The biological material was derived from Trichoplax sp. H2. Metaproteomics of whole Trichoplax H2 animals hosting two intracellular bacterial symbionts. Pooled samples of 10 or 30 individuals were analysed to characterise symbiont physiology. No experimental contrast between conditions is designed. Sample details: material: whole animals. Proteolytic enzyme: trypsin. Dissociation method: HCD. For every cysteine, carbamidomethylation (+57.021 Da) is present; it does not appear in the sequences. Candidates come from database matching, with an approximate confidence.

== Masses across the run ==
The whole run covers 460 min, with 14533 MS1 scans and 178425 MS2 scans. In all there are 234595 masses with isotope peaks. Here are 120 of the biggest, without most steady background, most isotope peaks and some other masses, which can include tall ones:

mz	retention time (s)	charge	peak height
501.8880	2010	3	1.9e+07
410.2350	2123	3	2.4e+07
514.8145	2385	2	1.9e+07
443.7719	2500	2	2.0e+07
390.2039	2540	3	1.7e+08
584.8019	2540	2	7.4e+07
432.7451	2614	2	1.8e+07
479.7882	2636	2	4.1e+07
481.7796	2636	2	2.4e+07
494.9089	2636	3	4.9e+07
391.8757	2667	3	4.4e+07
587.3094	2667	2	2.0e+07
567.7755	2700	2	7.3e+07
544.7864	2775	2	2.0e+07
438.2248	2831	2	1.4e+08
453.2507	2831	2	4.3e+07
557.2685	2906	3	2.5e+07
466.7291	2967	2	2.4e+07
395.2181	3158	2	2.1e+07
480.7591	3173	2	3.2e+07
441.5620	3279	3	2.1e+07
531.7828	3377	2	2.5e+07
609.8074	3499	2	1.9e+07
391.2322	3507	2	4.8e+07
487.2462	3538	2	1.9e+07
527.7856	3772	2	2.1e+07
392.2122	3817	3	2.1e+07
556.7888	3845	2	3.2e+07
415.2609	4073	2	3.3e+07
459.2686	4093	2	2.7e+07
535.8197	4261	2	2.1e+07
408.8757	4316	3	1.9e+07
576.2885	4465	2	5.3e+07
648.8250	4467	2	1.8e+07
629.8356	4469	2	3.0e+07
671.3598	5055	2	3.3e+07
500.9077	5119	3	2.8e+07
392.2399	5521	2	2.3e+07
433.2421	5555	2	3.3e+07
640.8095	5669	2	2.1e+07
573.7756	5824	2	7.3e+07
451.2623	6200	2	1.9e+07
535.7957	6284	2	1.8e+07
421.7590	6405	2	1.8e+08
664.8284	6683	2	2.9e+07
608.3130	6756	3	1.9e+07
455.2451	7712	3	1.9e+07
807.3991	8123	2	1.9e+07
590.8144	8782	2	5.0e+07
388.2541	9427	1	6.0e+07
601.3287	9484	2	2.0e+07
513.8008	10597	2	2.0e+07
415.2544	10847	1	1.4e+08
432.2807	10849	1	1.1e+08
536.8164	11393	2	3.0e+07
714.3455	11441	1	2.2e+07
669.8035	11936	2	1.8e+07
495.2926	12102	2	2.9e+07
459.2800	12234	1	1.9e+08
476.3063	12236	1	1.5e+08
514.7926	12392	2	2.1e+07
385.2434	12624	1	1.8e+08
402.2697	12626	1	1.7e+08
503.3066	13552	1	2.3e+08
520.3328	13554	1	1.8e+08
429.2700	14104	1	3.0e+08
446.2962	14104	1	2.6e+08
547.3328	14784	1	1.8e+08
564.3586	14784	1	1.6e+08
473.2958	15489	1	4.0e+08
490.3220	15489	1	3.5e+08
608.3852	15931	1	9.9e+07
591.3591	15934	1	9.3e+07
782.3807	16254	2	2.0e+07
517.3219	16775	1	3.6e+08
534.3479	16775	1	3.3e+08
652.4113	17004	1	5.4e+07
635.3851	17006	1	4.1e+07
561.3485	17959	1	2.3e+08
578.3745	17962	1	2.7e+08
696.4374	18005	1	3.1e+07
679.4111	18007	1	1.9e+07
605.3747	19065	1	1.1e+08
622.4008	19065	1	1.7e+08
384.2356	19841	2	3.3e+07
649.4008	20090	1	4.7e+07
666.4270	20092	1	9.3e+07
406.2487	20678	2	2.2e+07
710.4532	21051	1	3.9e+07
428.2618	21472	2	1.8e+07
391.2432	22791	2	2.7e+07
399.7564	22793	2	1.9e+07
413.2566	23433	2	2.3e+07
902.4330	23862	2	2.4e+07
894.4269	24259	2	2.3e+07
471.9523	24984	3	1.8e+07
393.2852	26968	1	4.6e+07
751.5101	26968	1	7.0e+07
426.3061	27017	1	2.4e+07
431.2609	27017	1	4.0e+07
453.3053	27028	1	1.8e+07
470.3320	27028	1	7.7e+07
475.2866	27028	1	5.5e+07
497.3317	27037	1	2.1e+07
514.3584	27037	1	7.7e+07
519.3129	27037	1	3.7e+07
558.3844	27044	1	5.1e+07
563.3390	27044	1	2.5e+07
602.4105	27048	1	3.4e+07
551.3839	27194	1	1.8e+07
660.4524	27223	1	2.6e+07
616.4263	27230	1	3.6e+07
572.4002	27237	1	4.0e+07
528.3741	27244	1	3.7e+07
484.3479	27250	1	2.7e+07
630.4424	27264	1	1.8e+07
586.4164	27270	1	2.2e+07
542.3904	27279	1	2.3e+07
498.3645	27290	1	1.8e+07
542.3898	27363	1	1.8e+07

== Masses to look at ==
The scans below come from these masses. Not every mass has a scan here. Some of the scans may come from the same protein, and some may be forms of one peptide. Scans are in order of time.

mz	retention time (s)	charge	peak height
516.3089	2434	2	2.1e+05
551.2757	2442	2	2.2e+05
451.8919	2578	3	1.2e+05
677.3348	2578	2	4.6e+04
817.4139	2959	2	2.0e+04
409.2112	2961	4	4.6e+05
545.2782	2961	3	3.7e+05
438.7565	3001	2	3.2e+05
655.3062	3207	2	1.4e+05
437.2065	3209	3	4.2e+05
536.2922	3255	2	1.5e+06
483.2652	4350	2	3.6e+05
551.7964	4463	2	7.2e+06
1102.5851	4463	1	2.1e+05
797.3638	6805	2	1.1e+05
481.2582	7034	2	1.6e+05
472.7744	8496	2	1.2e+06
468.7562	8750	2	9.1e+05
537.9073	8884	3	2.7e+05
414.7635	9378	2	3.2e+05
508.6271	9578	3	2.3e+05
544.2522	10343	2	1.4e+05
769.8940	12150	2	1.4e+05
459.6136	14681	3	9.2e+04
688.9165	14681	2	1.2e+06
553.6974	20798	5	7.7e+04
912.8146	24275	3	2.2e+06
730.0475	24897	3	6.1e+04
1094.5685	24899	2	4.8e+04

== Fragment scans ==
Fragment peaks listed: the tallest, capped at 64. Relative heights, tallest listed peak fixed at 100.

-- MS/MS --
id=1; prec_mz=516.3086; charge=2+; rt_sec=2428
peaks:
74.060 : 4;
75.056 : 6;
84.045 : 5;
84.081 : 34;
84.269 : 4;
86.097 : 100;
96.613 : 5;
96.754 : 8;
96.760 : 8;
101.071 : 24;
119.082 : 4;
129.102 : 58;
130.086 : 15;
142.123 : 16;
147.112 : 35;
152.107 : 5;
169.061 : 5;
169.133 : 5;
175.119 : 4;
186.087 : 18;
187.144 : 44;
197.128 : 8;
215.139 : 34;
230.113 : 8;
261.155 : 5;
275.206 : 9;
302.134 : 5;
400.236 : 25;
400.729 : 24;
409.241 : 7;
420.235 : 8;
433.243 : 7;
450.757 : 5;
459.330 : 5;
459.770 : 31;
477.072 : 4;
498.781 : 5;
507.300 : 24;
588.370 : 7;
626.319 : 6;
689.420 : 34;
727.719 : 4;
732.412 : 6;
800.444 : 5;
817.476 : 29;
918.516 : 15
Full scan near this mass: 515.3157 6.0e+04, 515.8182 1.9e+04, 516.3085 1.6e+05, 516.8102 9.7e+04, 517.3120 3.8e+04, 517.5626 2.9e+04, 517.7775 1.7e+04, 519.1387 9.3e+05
Candidate sequences:
- LTQTEAIKK - almost certain
Source protein: Delta(24)-sterol reductase (TRIADDRAFT_50623, B3S3T6, Trichoplax adhaerens)
Interpreted peaks: 74.06 immonium T | 84.05 immonium E-18 | 84.08 immonium K-17 | 86.10 immonium L/I | 101.07 immonium Q | 129.10 y1-18 | 130.09 y1-17 | 147.11 y1 | 187.14 a2 | 197.13 b2-18 | 215.14 b2 | 230.11 int(TQ) | 275.21 y2 | 302.13 int(TEA) | 400.24 y7-18^2+ | 400.73 y7-17^2+ | 409.24 y7^2+ | 450.76 y8-18^2+ | 459.33 y4 | 459.77 y8^2+ | 507.30 p-18^2+ | 588.37 y5 | 626.32 b6-18 | 689.42 y6 | 800.44 y7-17 | 817.48 y7 | 918.52 y8

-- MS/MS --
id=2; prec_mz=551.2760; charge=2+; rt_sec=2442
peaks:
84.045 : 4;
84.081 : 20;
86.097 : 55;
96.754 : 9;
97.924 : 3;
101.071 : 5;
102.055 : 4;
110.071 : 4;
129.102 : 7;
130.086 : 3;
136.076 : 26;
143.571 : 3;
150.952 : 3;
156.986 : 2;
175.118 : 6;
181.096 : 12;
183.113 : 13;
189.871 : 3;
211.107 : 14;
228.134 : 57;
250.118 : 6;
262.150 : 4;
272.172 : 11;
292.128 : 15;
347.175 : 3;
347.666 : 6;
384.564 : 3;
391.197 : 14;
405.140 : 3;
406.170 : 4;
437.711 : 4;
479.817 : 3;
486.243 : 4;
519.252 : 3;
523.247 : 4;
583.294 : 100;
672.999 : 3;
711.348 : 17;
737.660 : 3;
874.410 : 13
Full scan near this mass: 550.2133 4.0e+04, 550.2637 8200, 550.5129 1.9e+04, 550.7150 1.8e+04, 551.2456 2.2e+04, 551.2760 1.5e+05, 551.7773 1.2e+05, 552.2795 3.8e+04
Candidate sequences:
- LNYQPSHSR - almost certain
Source protein: Delta(24)-sterol reductase (TRIADDRAFT_50623, B3S3T6, Trichoplax adhaerens)
Interpreted peaks: 84.05 immonium Q-17 | 86.10 immonium L/I | 101.07 immonium Q | 110.07 immonium H | 136.08 immonium Y | 175.12 y1 | 211.11 b2-17 | 228.13 b2 | 262.15 y2 | 292.13 int(YQ) | 347.18 y6-18^2+ | 347.67 y6-17^2+ | 391.20 b3 | 406.17 int(NYQ) | 437.71 y7^2+ | 486.24 y4 | 519.25 b4 | 583.29 y5 | 711.35 y6 | 874.41 y7

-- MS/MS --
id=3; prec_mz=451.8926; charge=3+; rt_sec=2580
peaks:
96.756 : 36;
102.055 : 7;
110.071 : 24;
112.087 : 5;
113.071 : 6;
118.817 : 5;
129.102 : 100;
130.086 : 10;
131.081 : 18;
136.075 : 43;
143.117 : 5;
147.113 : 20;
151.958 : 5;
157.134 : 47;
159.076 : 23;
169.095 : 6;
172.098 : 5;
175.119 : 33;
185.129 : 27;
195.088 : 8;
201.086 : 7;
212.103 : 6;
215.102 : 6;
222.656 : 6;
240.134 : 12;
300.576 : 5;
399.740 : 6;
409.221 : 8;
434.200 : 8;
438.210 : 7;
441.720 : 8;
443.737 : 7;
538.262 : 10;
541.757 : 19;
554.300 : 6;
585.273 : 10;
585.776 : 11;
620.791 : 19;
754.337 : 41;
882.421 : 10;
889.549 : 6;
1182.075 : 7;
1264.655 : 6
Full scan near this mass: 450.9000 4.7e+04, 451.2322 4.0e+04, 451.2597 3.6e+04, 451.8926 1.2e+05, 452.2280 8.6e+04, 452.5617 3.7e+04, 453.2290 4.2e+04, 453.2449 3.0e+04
Candidate sequences:
- IASAEKSEEAYR - almost certain
Source protein: Dipeptidyl peptidase 3 (TRIADDRAFT_63309, B3S0Q5, Trichoplax adhaerens)
Interpreted peaks: 102.06 immonium E | 112.09 immonium R-17 | 131.08 int(AS-28) | 136.08 immonium Y | 157.13 a2 | 159.08 int(AS) | 175.12 y1 | 185.13 b2 | 201.09 int(AE) | 409.22 y3 | 441.72 y7^2+ | 538.26 y4 | 541.76 y9^2+ | 585.27 y10^2+ | 585.78 y10^2+ iso1 | 620.79 y11^2+ | 754.34 y6 | 882.42 y7

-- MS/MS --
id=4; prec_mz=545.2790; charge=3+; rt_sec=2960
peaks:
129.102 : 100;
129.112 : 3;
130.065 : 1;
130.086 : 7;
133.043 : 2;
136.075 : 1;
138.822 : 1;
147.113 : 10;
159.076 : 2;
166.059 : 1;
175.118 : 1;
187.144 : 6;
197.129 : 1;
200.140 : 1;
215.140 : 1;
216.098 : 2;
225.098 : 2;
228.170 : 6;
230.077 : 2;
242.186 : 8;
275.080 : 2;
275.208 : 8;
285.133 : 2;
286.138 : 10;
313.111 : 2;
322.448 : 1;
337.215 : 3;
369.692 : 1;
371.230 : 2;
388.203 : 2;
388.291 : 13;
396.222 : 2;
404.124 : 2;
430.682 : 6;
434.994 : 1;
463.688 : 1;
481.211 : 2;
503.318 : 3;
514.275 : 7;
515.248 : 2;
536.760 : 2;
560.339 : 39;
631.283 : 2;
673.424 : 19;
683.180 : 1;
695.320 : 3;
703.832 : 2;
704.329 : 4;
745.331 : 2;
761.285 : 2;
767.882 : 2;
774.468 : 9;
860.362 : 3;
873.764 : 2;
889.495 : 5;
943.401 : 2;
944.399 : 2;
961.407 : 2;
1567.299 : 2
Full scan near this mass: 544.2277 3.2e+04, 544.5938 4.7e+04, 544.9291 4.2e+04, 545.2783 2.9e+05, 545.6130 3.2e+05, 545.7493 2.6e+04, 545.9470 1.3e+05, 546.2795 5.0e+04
Candidate sequences:
- VKCNENDTIGDLKK - almost certain
Source protein: Ubiquitin-like protein 5 (TRIADDRAFT_26397, B3RZM8, Trichoplax adhaerens)
Interpreted peaks: 129.10 y1-18 | 130.09 y1-17 | 133.04 immonium C(cam) | 147.11 y1 | 187.14 int(TI-28) | 197.13 int(TI-18) | 215.14 int(TI) | 228.17 b2 | 230.08 int(ND) | 242.19 int(LK) | 275.08 int(CN) | 275.21 y2 | 286.14 int(IGD) | 337.22 y6^2+ | 388.20 b3 | 388.29 y3 | 404.12 int(CNE) | 430.68 b7^2+ | 481.21 b8^2+ | 503.32 y4 | 560.34 y5 | 631.28 b5 | 673.42 y6 | 695.32 y12-17^2+ | 703.83 y12^2+ | 745.33 b6 | 767.88 y13^2+ | 774.47 y7 | 860.36 b7 | 889.50 y8 | 943.40 b8-18 | 944.40 b8-18 iso1 | 961.41 b8

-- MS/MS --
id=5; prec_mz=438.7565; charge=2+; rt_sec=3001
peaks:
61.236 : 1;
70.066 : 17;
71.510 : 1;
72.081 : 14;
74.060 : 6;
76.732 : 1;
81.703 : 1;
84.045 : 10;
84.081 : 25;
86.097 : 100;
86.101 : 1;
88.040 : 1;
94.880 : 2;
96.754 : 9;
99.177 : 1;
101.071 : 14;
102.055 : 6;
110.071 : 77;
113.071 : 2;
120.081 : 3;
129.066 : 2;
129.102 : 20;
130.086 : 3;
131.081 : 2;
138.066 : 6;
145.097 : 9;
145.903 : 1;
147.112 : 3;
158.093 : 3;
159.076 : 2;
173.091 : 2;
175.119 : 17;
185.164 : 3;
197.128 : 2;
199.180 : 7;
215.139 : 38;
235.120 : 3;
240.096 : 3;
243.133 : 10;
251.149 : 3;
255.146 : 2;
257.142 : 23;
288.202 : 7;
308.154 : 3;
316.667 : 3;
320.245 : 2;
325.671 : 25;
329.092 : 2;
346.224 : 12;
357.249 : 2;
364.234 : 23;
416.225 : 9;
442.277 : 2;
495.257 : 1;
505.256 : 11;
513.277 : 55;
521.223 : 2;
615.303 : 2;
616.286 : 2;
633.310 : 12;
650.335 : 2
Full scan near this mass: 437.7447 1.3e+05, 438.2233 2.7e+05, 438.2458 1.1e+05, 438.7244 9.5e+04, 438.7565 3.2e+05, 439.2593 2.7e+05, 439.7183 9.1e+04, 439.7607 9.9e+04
Candidate sequences:
- LLHPPSGR - highly likely
Source protein: Adenylate kinase (TRIADDRAFT_50996, B3SA53, Trichoplax adhaerens)
Interpreted peaks: 70.07 immonium P | 86.10 immonium L/I | 110.07 immonium H | 158.09 y1-17 | 175.12 y1 | 199.18 a2 | 235.12 int(HP) | 251.15 int(LH) | 257.14 y5^2+ | 316.67 y6-18^2+ | 325.67 y6^2+ | 346.22 b3-18 | 364.23 b3 | 416.23 y4 | 513.28 y5 | 633.31 y6-17 | 650.34 y6

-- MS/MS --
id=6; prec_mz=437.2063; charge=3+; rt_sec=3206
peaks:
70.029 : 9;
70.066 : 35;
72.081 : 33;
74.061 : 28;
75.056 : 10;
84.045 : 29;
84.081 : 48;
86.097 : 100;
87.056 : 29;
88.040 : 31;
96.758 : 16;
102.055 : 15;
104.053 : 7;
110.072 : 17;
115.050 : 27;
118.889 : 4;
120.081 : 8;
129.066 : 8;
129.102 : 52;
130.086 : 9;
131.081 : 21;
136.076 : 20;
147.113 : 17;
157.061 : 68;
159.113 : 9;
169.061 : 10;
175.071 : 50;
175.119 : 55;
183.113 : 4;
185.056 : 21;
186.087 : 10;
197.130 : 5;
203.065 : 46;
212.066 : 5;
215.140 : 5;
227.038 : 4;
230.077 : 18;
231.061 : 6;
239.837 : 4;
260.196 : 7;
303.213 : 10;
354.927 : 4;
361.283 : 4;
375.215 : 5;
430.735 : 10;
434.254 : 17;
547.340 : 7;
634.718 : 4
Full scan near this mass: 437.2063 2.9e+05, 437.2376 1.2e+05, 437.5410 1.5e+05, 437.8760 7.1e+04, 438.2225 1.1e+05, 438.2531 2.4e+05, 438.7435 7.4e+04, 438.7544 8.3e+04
Candidate sequences:
- SDDNETTLMKR - almost certain
Source protein: Adenylate kinase (TRIADDRAFT_50996, B3SA53, Trichoplax adhaerens)
Interpreted peaks: 74.06 immonium T | 84.05 immonium E-18 | 84.08 immonium K-17 | 86.10 immonium L/I | 87.06 immonium N | 88.04 immonium D | 102.06 immonium E | 104.05 immonium M | 175.07 a2 | 175.12 y1 | 185.06 b2-18 | 203.07 b2 | 303.21 y2 | 375.22 y6^2+ | 430.74 y7-18^2+ | 434.25 y3 | 547.34 y4

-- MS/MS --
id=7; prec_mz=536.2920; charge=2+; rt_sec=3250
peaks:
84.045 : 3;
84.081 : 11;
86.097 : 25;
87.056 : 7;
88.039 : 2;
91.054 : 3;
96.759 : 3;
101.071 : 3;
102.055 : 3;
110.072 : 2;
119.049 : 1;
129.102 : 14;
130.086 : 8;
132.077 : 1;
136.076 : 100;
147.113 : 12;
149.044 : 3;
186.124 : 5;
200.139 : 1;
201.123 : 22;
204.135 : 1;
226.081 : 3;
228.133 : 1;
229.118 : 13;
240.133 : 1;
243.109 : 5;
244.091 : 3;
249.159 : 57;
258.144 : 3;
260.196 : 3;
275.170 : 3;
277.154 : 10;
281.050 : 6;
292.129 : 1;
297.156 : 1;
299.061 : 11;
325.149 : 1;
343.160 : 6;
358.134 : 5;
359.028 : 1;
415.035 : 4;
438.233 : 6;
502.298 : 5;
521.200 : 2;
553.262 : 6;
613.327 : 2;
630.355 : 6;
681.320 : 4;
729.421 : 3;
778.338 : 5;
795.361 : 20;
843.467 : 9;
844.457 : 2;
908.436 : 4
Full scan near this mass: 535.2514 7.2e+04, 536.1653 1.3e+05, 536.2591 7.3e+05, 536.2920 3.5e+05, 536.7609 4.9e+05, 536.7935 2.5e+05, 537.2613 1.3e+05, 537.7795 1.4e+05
Candidate sequences:
- VENVQNQIK - almost certain
Source protein: Delta(24)-sterol reductase (TRIADDRAFT_50623, B3S3T6, Trichoplax adhaerens)
Interpreted peaks: 84.05 immonium E-18 | 84.08 immonium K-17 | 86.10 immonium L/I | 87.06 immonium N | 101.07 immonium Q | 102.06 immonium E | 129.10 y1-18 | 130.09 y1-17 | 147.11 y1 | 201.12 a2 | 229.12 b2 | 260.20 y2 | 325.15 b3-18 | 343.16 b3 | 502.30 y4 | 553.26 b5-17 | 613.33 y5-17 | 630.36 y5 | 729.42 y6 | 795.36 b7-17 | 843.47 y7

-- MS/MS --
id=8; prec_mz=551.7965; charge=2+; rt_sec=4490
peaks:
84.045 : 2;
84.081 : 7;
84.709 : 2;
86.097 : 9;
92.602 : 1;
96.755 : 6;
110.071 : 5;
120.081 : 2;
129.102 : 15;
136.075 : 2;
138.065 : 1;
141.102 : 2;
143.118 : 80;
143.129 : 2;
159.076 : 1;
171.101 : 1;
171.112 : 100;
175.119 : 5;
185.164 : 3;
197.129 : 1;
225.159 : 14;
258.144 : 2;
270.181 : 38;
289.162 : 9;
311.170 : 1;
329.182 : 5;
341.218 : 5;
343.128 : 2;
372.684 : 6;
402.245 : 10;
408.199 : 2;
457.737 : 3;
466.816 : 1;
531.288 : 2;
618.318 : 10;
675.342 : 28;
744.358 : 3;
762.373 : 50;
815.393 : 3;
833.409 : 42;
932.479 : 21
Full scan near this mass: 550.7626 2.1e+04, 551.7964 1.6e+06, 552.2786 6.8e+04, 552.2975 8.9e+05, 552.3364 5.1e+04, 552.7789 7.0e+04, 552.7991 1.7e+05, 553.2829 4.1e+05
Candidate sequences:
- AVVASGSELGGR - almost certain
Source protein: Adenylate kinase (TRIADDRAFT_50996, B3SA53, Trichoplax adhaerens)
Interpreted peaks: 84.05 immonium E-18 | 86.10 immonium L/I | 143.12 a2 | 159.08 int(AS) | 171.11 b2 | 175.12 y1 | 258.14 int(VAS) | 270.18 b3 | 289.16 y3 | 341.22 b4 | 372.68 y8-18^2+ | 402.25 y4 | 408.20 y9-18^2+ | 457.74 y10-18^2+ | 531.29 y5 | 618.32 y6 | 675.34 y7 | 744.36 y8-18 | 762.37 y8 | 815.39 y9-18 | 833.41 y9 | 932.48 y10

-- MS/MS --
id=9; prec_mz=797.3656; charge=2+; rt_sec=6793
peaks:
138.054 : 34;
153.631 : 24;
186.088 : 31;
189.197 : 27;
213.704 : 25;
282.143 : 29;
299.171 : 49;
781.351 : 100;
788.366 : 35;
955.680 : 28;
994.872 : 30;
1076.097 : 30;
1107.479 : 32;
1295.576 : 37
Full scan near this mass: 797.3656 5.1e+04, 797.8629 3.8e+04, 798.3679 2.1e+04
Candidate sequences:
- QGLSTYYSSNCSVK - highly likely
Source protein: Dipeptidyl peptidase 3 (TRIADDRAFT_63309, B3S0Q5, Trichoplax adhaerens)
Interpreted peaks: 186.09 b2 | 282.14 b3-17 | 299.17 b3 | 781.35 y7 | 788.37 p-18^2+ | 1107.48 y9

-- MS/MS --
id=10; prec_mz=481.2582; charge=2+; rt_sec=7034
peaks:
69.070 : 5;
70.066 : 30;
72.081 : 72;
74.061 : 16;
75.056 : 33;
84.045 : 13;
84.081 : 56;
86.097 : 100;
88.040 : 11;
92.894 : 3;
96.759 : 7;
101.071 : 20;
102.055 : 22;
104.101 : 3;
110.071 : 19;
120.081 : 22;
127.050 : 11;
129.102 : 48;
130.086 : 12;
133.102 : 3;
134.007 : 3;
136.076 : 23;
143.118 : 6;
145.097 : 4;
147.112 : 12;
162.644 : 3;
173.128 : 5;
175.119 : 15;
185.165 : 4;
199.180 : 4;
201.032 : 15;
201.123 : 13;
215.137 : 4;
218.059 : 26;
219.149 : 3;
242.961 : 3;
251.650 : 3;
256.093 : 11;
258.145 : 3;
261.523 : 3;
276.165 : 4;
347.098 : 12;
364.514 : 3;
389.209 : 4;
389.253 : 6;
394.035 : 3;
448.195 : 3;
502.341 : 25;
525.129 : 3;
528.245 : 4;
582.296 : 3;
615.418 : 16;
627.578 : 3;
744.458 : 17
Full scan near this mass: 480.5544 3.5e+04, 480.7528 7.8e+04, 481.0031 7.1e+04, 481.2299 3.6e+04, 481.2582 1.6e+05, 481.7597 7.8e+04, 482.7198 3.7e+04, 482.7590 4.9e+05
Candidate sequences:
- GCEILITR - almost certain
Source protein: Dipeptidyl peptidase 3 (TRIADDRAFT_63309, B3S0Q5, Trichoplax adhaerens)
Interpreted peaks: 74.06 immonium T | 84.05 immonium E-18 | 86.10 immonium L/I | 102.06 immonium E | 175.12 y1 | 218.06 b2 | 276.17 y2 | 347.10 b3 | 389.25 y3 | 502.34 y4 | 615.42 y5 | 744.46 y6

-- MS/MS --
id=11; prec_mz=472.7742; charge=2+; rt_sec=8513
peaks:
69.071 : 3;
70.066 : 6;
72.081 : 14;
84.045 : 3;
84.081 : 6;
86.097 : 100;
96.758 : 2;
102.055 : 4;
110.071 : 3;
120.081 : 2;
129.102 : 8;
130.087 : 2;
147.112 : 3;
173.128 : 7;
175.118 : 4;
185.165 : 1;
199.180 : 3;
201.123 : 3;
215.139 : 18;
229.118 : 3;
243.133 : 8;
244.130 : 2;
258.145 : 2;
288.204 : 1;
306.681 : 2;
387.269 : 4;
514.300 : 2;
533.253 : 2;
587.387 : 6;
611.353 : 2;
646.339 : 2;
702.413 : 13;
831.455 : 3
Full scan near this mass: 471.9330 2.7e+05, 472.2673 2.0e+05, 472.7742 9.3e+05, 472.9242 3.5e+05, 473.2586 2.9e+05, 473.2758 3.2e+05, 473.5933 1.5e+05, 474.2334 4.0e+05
Candidate sequences:
- IEDSLLVR - almost certain
Source protein: Adenylate kinase (TRIADDRAFT_50996, B3SA53, Trichoplax adhaerens)
Interpreted peaks: 72.08 immonium V | 84.05 immonium E-18 | 86.10 immonium L/I | 102.06 immonium E | 173.13 int(SL-28) | 175.12 y1 | 201.12 int(SL) | 215.14 a2 | 243.13 b2 | 387.27 y3 | 587.39 y5 | 702.41 y6 | 831.46 y7

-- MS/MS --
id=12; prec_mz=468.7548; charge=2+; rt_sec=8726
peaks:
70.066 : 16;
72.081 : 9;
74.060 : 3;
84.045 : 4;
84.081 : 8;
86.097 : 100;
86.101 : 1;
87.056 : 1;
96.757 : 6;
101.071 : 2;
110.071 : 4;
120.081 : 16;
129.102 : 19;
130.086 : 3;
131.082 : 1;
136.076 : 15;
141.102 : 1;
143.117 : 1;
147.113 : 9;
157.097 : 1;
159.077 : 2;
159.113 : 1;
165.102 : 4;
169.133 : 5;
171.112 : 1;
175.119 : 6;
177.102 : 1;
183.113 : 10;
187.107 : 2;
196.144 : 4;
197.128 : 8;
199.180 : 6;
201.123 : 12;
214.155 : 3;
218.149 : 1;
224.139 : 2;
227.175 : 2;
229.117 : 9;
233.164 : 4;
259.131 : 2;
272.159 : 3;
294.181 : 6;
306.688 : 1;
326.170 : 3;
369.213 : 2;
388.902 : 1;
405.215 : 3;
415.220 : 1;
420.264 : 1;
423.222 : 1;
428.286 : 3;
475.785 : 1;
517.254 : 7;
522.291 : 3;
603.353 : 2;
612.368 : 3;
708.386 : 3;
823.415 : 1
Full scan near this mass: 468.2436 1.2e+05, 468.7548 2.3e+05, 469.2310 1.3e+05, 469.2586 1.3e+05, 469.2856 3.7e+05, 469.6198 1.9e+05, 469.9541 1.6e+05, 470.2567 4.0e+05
Candidate sequences:
- LDSVVEFK - almost certain
Source protein: Adenylate kinase (TRIADDRAFT_50996, B3SA53, Trichoplax adhaerens)
Interpreted peaks: 72.08 immonium V | 84.05 immonium E-18 | 84.08 immonium K-17 | 86.10 immonium L/I | 120.08 immonium F | 129.10 y1-18 | 130.09 y1-17 | 147.11 y1 | 159.11 int(SV-28) | 187.11 int(SV) | 201.12 a2 | 229.12 b2 | 294.18 y2 | 405.22 y3-18 | 415.22 b4 | 423.22 y3 | 522.29 y4 | 603.35 y5-18 | 708.39 y6 | 823.42 y7

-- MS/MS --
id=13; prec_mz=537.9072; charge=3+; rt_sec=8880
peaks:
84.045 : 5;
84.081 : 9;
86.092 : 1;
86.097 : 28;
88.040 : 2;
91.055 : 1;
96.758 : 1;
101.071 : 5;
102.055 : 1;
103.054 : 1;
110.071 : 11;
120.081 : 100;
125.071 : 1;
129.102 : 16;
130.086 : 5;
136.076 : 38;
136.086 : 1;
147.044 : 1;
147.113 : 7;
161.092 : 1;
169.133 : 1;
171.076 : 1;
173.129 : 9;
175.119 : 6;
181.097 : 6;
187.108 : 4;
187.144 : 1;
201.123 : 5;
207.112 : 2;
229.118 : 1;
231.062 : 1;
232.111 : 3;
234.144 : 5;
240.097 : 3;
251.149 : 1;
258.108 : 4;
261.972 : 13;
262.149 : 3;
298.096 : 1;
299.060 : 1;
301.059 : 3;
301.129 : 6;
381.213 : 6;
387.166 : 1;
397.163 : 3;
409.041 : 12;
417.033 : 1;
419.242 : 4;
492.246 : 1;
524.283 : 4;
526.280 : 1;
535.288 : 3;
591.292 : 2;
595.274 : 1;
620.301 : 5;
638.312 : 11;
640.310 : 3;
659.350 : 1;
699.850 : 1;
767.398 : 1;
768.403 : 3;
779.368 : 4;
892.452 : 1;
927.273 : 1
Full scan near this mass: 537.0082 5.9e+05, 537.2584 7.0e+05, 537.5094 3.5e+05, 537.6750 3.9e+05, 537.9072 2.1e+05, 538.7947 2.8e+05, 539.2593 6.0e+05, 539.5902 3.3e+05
Candidate sequences:
- YCVCHLSTGDMLR - almost certain
Source protein: Adenylate kinase (TRIADDRAFT_50996, B3SA53, Trichoplax adhaerens)
Interpreted peaks: 86.10 immonium L/I | 88.04 immonium D | 110.07 immonium H | 136.08 immonium Y | 175.12 y1 | 397.16 int(VCH) | 419.24 y3 | 591.29 y5 | 595.27 y10^2+ | 779.37 y7 | 892.45 y8

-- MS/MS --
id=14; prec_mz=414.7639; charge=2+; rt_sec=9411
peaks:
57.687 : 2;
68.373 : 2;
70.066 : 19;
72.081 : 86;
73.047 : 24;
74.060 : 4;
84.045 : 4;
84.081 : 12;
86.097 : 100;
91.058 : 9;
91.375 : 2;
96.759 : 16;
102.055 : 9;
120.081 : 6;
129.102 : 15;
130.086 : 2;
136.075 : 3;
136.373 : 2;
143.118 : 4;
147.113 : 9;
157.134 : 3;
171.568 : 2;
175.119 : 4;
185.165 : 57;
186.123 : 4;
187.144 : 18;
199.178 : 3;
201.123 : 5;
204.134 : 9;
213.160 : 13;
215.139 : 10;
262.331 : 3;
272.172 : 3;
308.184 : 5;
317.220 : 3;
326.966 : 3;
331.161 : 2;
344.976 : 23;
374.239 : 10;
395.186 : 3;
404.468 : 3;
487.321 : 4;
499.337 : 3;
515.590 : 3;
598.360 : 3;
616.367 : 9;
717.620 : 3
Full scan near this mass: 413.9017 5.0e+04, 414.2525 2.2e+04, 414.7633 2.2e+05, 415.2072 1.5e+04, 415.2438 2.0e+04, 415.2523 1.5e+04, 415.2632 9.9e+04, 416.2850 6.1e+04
Candidate sequences:
- VLELGLGK - almost certain
Source protein: Dipeptidyl peptidase 3 (TRIADDRAFT_63309, B3S0Q5, Trichoplax adhaerens)
Interpreted peaks: 72.08 immonium V | 84.05 immonium E-18 | 84.08 immonium K-17 | 86.10 immonium L/I | 102.06 immonium E | 129.10 y1-18 | 130.09 y1-17 | 147.11 y1 | 185.17 a2 | 186.12 y2-18 | 204.13 y2 | 213.16 b2 | 317.22 y3 | 374.24 y4 | 487.32 y5 | 598.36 y6-18 | 616.37 y6

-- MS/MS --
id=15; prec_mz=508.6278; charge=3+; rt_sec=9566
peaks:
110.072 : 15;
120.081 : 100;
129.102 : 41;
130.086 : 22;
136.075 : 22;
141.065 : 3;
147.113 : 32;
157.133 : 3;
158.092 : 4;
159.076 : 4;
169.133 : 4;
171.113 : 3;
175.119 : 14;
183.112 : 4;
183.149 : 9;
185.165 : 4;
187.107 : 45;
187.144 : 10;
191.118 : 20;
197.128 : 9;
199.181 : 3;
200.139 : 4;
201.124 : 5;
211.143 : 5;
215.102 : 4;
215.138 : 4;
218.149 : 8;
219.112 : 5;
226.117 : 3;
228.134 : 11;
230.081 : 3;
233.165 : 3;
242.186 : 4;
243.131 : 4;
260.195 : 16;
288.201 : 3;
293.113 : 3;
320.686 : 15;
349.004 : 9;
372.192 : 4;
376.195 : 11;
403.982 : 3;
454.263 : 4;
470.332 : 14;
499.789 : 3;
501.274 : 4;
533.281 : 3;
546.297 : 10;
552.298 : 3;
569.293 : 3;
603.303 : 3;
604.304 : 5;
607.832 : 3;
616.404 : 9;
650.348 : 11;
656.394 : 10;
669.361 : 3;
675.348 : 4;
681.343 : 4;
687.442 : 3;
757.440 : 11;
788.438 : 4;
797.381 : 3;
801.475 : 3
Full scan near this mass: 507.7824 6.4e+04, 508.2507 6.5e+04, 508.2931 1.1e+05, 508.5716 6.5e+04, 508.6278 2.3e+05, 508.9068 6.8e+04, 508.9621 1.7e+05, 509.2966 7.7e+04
Candidate sequences:
- VPLKDDVTGEPLIK - almost certain
Source protein: Adenylate kinase (TRIADDRAFT_50996, B3SA53, Trichoplax adhaerens)
Interpreted peaks: 129.10 y1-18 | 130.09 y1-17 | 147.11 y1 | 169.13 a2 | 187.14 y3^2+ | 197.13 b2 | 211.14 b4-17^2+ | 242.19 y2-18 | 260.20 y2 | 454.26 int(PLKD) | 470.33 y4 | 569.29 int(PLKDD) | 607.83 y11^2+ | 650.35 b6-18 | 656.39 y6 | 757.44 y7

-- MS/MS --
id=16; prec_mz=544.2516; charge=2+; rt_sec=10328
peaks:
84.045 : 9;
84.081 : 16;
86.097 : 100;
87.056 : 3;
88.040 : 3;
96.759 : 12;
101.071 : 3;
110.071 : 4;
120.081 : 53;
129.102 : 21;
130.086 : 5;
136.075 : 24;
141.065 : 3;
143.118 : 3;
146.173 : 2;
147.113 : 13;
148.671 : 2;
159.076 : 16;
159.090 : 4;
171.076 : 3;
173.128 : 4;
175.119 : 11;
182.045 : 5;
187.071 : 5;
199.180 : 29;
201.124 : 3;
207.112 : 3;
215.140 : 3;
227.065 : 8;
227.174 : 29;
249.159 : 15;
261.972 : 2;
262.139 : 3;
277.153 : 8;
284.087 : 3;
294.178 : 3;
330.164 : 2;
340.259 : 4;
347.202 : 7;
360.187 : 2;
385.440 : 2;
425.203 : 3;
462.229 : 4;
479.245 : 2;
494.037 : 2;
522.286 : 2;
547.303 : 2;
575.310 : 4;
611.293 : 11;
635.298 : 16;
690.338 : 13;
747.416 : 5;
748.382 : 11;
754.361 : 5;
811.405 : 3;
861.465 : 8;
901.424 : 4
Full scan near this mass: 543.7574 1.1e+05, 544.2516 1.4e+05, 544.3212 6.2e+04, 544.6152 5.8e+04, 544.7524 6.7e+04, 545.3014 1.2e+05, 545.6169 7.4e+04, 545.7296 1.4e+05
Candidate sequences:
- DAFSEIYDK - almost certain
Source protein: Delta(24)-sterol reductase (TRIADDRAFT_50623, B3S3T6, Trichoplax adhaerens)
Interpreted peaks: 84.05 immonium E-18 | 84.08 immonium K-17 | 86.10 immonium L/I | 88.04 a1 | 120.08 immonium F | 129.10 y1-18 | 130.09 y1-17 | 136.08 immonium Y | 147.11 y1 | 159.08 a2 | 187.07 b2 | 249.16 int(IY-28) | 262.14 y2 | 277.15 int(IY) | 330.16 int(SEI) | 425.20 y3 | 754.36 y6 | 901.42 y7

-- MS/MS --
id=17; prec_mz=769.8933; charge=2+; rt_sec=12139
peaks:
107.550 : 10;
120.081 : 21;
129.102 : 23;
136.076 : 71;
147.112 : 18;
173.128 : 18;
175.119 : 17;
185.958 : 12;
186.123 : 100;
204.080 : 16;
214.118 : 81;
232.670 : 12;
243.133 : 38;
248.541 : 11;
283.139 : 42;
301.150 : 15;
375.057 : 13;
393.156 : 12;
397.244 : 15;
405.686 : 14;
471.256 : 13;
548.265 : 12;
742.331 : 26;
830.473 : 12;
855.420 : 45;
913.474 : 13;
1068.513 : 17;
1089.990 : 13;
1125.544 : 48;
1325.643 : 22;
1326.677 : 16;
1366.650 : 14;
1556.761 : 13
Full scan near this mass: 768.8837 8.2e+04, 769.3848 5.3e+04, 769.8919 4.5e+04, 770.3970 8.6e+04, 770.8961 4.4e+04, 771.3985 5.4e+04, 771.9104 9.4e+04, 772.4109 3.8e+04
Candidate sequences:
- NVSLGNVLSSYGSNK - almost certain
Source protein: Dipeptidyl peptidase 3 (TRIADDRAFT_63309, B3S0Q5, Trichoplax adhaerens)
Interpreted peaks: 129.10 y1-18 | 136.08 immonium Y | 147.11 y1 | 186.12 a2 | 214.12 b2 | 283.14 b3-18 | 301.15 b3 | 471.26 b5 | 742.33 y7 | 855.42 y8 | 1125.54 y11

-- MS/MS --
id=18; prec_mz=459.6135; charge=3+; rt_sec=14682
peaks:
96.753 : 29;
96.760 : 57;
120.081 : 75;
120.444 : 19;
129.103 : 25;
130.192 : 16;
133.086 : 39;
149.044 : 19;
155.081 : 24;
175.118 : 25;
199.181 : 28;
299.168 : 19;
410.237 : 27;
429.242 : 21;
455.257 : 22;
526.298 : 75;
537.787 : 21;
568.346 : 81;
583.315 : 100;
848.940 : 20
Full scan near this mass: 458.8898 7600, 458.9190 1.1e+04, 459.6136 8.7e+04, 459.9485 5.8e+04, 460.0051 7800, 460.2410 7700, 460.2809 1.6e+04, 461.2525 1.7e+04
Candidate sequences:
- IGVNAILLGPPGAGK - highly likely
Source protein: Adenylate kinase (TRIADDRAFT_50996, B3SA53, Trichoplax adhaerens)
Interpreted peaks: 129.10 y1-18 | 155.08 int(GP) | 299.17 int(NAI) | 429.24 y5 | 455.26 b5 | 526.30 y6 | 568.35 b6 | 583.32 y7

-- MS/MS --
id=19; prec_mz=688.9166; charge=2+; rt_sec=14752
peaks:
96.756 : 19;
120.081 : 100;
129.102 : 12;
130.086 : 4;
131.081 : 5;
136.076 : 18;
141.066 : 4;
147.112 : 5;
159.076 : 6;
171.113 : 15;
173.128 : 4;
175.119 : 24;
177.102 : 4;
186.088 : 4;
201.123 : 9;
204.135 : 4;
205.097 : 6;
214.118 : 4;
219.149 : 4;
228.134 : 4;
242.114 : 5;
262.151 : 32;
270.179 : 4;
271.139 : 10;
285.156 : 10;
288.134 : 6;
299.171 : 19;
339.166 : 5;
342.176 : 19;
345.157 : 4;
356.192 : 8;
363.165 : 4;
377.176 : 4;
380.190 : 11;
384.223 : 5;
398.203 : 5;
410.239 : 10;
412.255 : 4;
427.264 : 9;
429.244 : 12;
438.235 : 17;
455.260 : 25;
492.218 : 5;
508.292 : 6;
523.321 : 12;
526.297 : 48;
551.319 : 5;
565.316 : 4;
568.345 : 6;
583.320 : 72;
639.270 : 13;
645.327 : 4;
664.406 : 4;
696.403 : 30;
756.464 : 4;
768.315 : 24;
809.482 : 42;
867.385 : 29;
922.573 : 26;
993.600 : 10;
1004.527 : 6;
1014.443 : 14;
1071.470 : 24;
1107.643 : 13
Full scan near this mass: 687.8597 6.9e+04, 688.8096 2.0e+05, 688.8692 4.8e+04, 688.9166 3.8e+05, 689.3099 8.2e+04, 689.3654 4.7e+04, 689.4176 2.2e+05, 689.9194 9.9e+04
Same neutral mass as scan 18, in a different charge state. Recurring here: that scan's b5, b6, y5, y6 and y7.
Candidate sequences:
- IGVNAILLGPPGAGK - almost certain
Source protein: Adenylate kinase (TRIADDRAFT_50996, B3SA53, Trichoplax adhaerens)
Interpreted peaks: 129.10 y1-18 | 130.09 y1-17 | 147.11 y1 | 171.11 b2 | 186.09 int(GAG) | 204.14 y2 | 270.18 b3 | 271.14 int(GVN) | 285.16 int(VNA) | 299.17 int(NAI) | 342.18 int(GVNA) | 380.19 int(PPGAG) | 384.22 b4 | 412.26 int(NAIL) | 427.26 a5 | 429.24 y5 | 438.24 b5-17 | 455.26 b5 | 526.30 y6 | 551.32 b6-17 | 568.35 b6 | 583.32 y7 | 664.41 b7-17 | 696.40 y8 | 809.48 y9 | 922.57 y10 | 993.60 y11 | 1107.64 y12
Probable second peptide in the scan: GTFGFVEFDDSR, charge 2, m/z 688.81; its peaks: 159.08 b2 | 175.12 y1 | 262.15 y2 | 363.17 b4 | 377.18 y3 | 639.27 y5 | 768.32 y6 | 867.39 y7 | 1071.47 y9

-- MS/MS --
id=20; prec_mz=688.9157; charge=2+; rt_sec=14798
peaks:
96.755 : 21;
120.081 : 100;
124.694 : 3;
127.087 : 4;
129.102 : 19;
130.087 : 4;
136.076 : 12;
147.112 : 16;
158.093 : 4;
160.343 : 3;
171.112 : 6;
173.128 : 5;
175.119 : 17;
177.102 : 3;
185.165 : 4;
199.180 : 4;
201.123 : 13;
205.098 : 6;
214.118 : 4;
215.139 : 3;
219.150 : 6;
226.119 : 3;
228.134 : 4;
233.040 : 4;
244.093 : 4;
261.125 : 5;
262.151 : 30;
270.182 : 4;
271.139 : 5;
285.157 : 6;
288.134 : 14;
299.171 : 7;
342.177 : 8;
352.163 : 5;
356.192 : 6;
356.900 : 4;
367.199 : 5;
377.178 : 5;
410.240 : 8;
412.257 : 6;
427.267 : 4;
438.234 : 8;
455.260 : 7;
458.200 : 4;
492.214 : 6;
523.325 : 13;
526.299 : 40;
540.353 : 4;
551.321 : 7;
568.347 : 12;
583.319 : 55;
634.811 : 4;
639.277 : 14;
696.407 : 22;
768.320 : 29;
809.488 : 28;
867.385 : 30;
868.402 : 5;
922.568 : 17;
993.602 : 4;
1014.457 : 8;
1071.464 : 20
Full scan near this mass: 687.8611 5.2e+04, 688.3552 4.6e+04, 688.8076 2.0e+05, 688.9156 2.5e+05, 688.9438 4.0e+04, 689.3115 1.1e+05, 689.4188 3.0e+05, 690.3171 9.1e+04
The same precursor as scan 19. Shared peaks include that scan's b6, y1, y6, y7, y8, y9, y10 and y11.
Candidate sequences:
- IGVNAILLGPPGAGK - almost certain
Source protein: Adenylate kinase (TRIADDRAFT_50996, B3SA53, Trichoplax adhaerens)
Interpreted peaks: 129.10 y1-18 | 130.09 y1-17 | 147.11 y1 | 171.11 b2 | 226.12 int(PGA) | 270.18 b3 | 271.14 int(GVN) | 285.16 int(VNA) | 299.17 int(NAI) | 342.18 int(GVNA) | 367.20 b4-17 | 412.26 int(NAIL) | 427.27 a5 | 438.23 b5-17 | 455.26 b5 | 526.30 y6 | 540.35 a6 | 551.32 b6-17 | 568.35 b6 | 583.32 y7 | 696.41 y8 | 809.49 y9 | 922.57 y10 | 993.60 y11
Probable second peptide in the scan: GTFGFVEFDDSR, charge 2, m/z 688.81; its peaks: 175.12 y1 | 262.15 y2 | 377.18 y3 | 639.28 y5 | 867.39 y7 | 1014.46 y8

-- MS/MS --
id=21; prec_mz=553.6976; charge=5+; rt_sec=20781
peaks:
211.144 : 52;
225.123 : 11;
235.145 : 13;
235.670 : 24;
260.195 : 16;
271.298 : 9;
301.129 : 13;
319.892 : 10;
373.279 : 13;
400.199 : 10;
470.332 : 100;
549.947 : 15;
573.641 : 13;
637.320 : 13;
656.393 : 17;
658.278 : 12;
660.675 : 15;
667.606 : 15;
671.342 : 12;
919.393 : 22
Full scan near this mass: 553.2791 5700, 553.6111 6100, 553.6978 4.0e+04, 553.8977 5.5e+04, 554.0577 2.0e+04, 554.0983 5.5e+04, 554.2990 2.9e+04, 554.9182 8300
Compared with scan 15, this peptide measures about 1240.59 Da heavier. Recurring here: scan 15's y2, y4 and y6.
Candidate sequences:
- VYHEEFNPPKVPLKDDVTGEPLIK - highly likely
Source protein: Adenylate kinase (TRIADDRAFT_50996, B3SA53, Trichoplax adhaerens)
Interpreted peaks: 211.14 int(PL) | 235.15 a2 | 235.67 y4^2+ | 260.20 y2 | 301.13 int(YH) | 373.28 y3 | 400.20 b3 | 470.33 y4 | 656.39 y6 | 658.28 b5 | 919.39 b7

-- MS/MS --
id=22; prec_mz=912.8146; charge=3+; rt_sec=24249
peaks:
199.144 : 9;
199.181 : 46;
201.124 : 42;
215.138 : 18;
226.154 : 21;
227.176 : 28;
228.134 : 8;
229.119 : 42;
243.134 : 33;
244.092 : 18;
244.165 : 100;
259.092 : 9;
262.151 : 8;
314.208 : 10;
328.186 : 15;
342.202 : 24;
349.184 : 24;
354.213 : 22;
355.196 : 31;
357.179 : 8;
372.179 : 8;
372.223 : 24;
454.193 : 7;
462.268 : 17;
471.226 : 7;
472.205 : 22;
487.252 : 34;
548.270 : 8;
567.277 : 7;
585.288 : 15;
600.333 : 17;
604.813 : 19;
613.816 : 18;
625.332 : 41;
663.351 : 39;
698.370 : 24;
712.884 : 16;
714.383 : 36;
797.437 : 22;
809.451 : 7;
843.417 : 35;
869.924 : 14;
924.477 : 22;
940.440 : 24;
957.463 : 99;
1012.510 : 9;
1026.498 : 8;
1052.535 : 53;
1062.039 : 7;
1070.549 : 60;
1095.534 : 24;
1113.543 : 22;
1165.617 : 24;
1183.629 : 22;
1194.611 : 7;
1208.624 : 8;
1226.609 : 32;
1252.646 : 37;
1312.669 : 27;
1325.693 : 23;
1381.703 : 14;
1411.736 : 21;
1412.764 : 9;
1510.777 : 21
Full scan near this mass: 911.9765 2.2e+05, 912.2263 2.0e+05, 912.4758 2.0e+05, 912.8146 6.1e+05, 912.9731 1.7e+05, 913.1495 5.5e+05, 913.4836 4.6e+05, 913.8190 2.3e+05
Candidate sequences:
- IIDEGGLVNDSIVVELINENLDQPK - almost certain
Source protein: Adenylate kinase (TRIADDRAFT_50996, B3SA53, Trichoplax adhaerens)
Interpreted peaks: 199.14 int(VV) | 199.18 a2 | 201.12 int(SI) | 215.14 int(EL-28) | 226.15 y2-18 | 227.18 b2 | 228.13 int(IN) | 229.12 int(ID) | 243.13 int(EL) | 244.09 int(NE) | 244.17 y2 | 314.21 a3 | 328.19 int(VVE) | 342.20 b3 | 349.18 y6-17^2+ | 354.21 y3-18 | 355.20 y3-17 | 357.18 int(INE) | 372.22 y3 | 472.21 int(ENLD) | 487.25 y4 | 567.28 b6-18 | 585.29 b6 | 600.33 y5 | 698.37 b7 | 714.38 y6 | 797.44 b8 | 843.42 y7 | 940.44 y8-17 | 957.46 y8 | 1026.50 b10 | 1052.54 y9-18 | 1070.55 y9 | 1095.53 b11-18 | 1113.54 b11 | 1165.62 y10-18 | 1183.63 y10 | 1208.62 b12-18 | 1226.61 b12 | 1312.67 y11 | 1325.69 b13 | 1411.74 y12

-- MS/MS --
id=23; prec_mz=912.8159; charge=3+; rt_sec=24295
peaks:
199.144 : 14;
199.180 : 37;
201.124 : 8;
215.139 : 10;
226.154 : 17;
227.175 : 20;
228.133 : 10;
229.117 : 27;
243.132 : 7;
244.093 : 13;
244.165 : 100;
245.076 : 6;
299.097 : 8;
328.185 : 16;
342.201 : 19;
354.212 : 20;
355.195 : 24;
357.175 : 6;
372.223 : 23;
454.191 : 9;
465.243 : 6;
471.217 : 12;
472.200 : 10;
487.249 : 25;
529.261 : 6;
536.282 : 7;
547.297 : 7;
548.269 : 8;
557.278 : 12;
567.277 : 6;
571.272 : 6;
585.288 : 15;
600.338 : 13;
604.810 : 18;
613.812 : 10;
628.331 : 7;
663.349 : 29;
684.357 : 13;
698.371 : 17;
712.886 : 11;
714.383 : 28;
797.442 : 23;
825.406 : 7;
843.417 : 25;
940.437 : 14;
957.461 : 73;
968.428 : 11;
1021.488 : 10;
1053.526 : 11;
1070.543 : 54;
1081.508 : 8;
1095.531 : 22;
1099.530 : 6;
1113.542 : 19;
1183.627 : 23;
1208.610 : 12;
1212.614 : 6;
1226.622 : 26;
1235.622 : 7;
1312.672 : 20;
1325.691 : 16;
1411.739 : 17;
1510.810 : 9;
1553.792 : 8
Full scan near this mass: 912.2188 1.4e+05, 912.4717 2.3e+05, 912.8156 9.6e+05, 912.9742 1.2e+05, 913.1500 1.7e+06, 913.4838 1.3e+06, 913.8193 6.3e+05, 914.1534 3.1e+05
The same precursor as scan 22. Shared peaks include scan 22's y5, y6, y7, y8, y9, y10, y11 and y12.
Candidate sequences:
- IIDEGGLVNDSIVVELINENLDQPK - almost certain
Source protein: Adenylate kinase (TRIADDRAFT_50996, B3SA53, Trichoplax adhaerens)
Interpreted peaks: 199.14 int(VV) | 199.18 a2 | 201.12 int(SI) | 215.14 int(EL-28) | 226.15 y2-18 | 227.18 b2 | 228.13 int(IN) | 229.12 int(ID) | 243.13 int(EL) | 244.09 int(NE) | 244.17 y2 | 245.08 int(DE) | 328.19 int(VVE) | 342.20 b3 | 354.21 y3-18 | 355.20 y3-17 | 357.18 int(INE) | 372.22 y3 | 471.22 int(INEN) | 472.20 int(ENLD) | 487.25 y4 | 567.28 b6-18 | 585.29 b6 | 600.34 y5 | 698.37 b7 | 714.38 y6 | 797.44 b8 | 825.41 y7-18 | 843.42 y7 | 940.44 y8-17 | 957.46 y8 | 1053.53 y9-17 | 1070.54 y9 | 1095.53 b11-18 | 1113.54 b11 | 1183.63 y10 | 1208.61 b12-18 | 1226.62 b12 | 1312.67 y11 | 1325.69 b13 | 1411.74 y12 | 1510.81 y13 | 1553.79 b15

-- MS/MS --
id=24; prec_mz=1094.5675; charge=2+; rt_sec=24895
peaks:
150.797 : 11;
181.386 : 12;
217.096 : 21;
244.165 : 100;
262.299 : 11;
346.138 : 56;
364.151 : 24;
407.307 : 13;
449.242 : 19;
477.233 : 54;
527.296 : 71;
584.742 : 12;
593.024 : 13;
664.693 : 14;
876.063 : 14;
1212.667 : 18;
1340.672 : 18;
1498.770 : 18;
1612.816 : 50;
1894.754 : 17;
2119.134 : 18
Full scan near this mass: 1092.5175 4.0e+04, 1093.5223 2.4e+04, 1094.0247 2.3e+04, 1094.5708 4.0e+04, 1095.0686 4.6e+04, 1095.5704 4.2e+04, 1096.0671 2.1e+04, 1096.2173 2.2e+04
Candidate sequences:
- FSELVNSAETLLDELPWPK - highly likely
Source protein: Dipeptidyl peptidase 3 (TRIADDRAFT_63309, B3S0Q5, Trichoplax adhaerens)
Interpreted peaks: 217.10 b2-18 | 244.17 y2 | 346.14 b3-18 | 364.15 b3 | 477.23 b4 | 527.30 y4 | 1498.77 y13 | 1612.82 y14

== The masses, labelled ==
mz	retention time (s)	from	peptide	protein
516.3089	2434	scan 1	LTQTEAIKK	Delta(24)-sterol reductase (B3S3T6)
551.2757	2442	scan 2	LNYQPSHSR	Delta(24)-sterol reductase (B3S3T6)
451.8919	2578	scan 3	IASAEKSEEAYR	Dipeptidyl peptidase 3 (B3S0Q5)
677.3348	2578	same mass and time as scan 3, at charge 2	IASAEKSEEAYR	Dipeptidyl peptidase 3 (B3S0Q5)
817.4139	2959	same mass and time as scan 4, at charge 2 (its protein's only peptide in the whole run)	VKCNENDTIGDLKK	Ubiquitin-like protein 5 (B3RZM8) (rests on one peptide)
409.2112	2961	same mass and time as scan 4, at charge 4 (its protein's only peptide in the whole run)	VKCNENDTIGDLKK	Ubiquitin-like protein 5 (B3RZM8) (rests on one peptide)
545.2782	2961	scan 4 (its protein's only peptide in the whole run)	VKCNENDTIGDLKK	Ubiquitin-like protein 5 (B3RZM8) (rests on one peptide)
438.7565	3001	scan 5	LLHPPSGR	Adenylate kinase (B3SA53)
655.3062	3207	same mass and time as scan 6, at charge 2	SDDNETTLMKR	Adenylate kinase (B3SA53)
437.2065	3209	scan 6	SDDNETTLMKR	Adenylate kinase (B3SA53)
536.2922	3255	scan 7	VENVQNQIK	Delta(24)-sterol reductase (B3S3T6)
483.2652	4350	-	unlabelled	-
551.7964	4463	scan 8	AVVASGSELGGR	Adenylate kinase (B3SA53)
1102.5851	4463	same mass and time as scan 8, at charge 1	AVVASGSELGGR	Adenylate kinase (B3SA53)
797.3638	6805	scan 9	QGLSTYYSSNCSVK	Dipeptidyl peptidase 3 (B3S0Q5)
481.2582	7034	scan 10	GCEILITR	Dipeptidyl peptidase 3 (B3S0Q5)
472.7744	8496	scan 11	IEDSLLVR	Adenylate kinase (B3SA53)
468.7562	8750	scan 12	LDSVVEFK	Adenylate kinase (B3SA53)
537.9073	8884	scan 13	YCVCHLSTGDMLR	Adenylate kinase (B3SA53)
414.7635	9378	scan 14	VLELGLGK	Dipeptidyl peptidase 3 (B3S0Q5)
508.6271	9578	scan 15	VPLKDDVTGEPLIK	Adenylate kinase (B3SA53)
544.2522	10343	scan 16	DAFSEIYDK	Delta(24)-sterol reductase (B3S3T6)
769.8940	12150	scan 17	NVSLGNVLSSYGSNK	Dipeptidyl peptidase 3 (B3S0Q5)
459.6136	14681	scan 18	IGVNAILLGPPGAGK	Adenylate kinase (B3SA53)
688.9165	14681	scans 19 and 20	IGVNAILLGPPGAGK	Adenylate kinase (B3SA53)
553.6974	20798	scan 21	VYHEEFNPPKVPLKDDVTGEPLIK	Adenylate kinase (B3SA53)
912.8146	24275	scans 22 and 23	IIDEGGLVNDSIVVELINENLDQPK	Adenylate kinase (B3SA53)
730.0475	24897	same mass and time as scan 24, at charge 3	FSELVNSAETLLDELPWPK	Dipeptidyl peptidase 3 (B3S0Q5)
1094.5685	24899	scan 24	FSELVNSAETLLDELPWPK	Dipeptidyl peptidase 3 (B3S0Q5)

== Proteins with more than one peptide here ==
- Scans 1, 2, 7 and 16: 4 peptides of Delta(24)-sterol reductase (TRIADDRAFT_50623, B3S3T6, Trichoplax adhaerens). These scans cover residues 49-57, 218-226, 340-348 and 474-482 of its 490 residues.
- Scans 3, 9, 10, 14, 17 and 24: 6 peptides of Dipeptidyl peptidase 3 (TRIADDRAFT_63309, B3S0Q5, Trichoplax adhaerens). These scans cover residues 156-177, 213-224, 244-251, 346-364 and 409-423 of its 723 residues.
- Scans 5, 6, 8, 11, 12, 13, 15, 18, 19, 20, 21, 22 and 23: 10 peptides of Adenylate kinase (TRIADDRAFT_50996, B3SA53, Trichoplax adhaerens). These scans cover residues 18-32, 43-67, 71-95, 126-141, 147-178 and 180-190 of its 243 residues.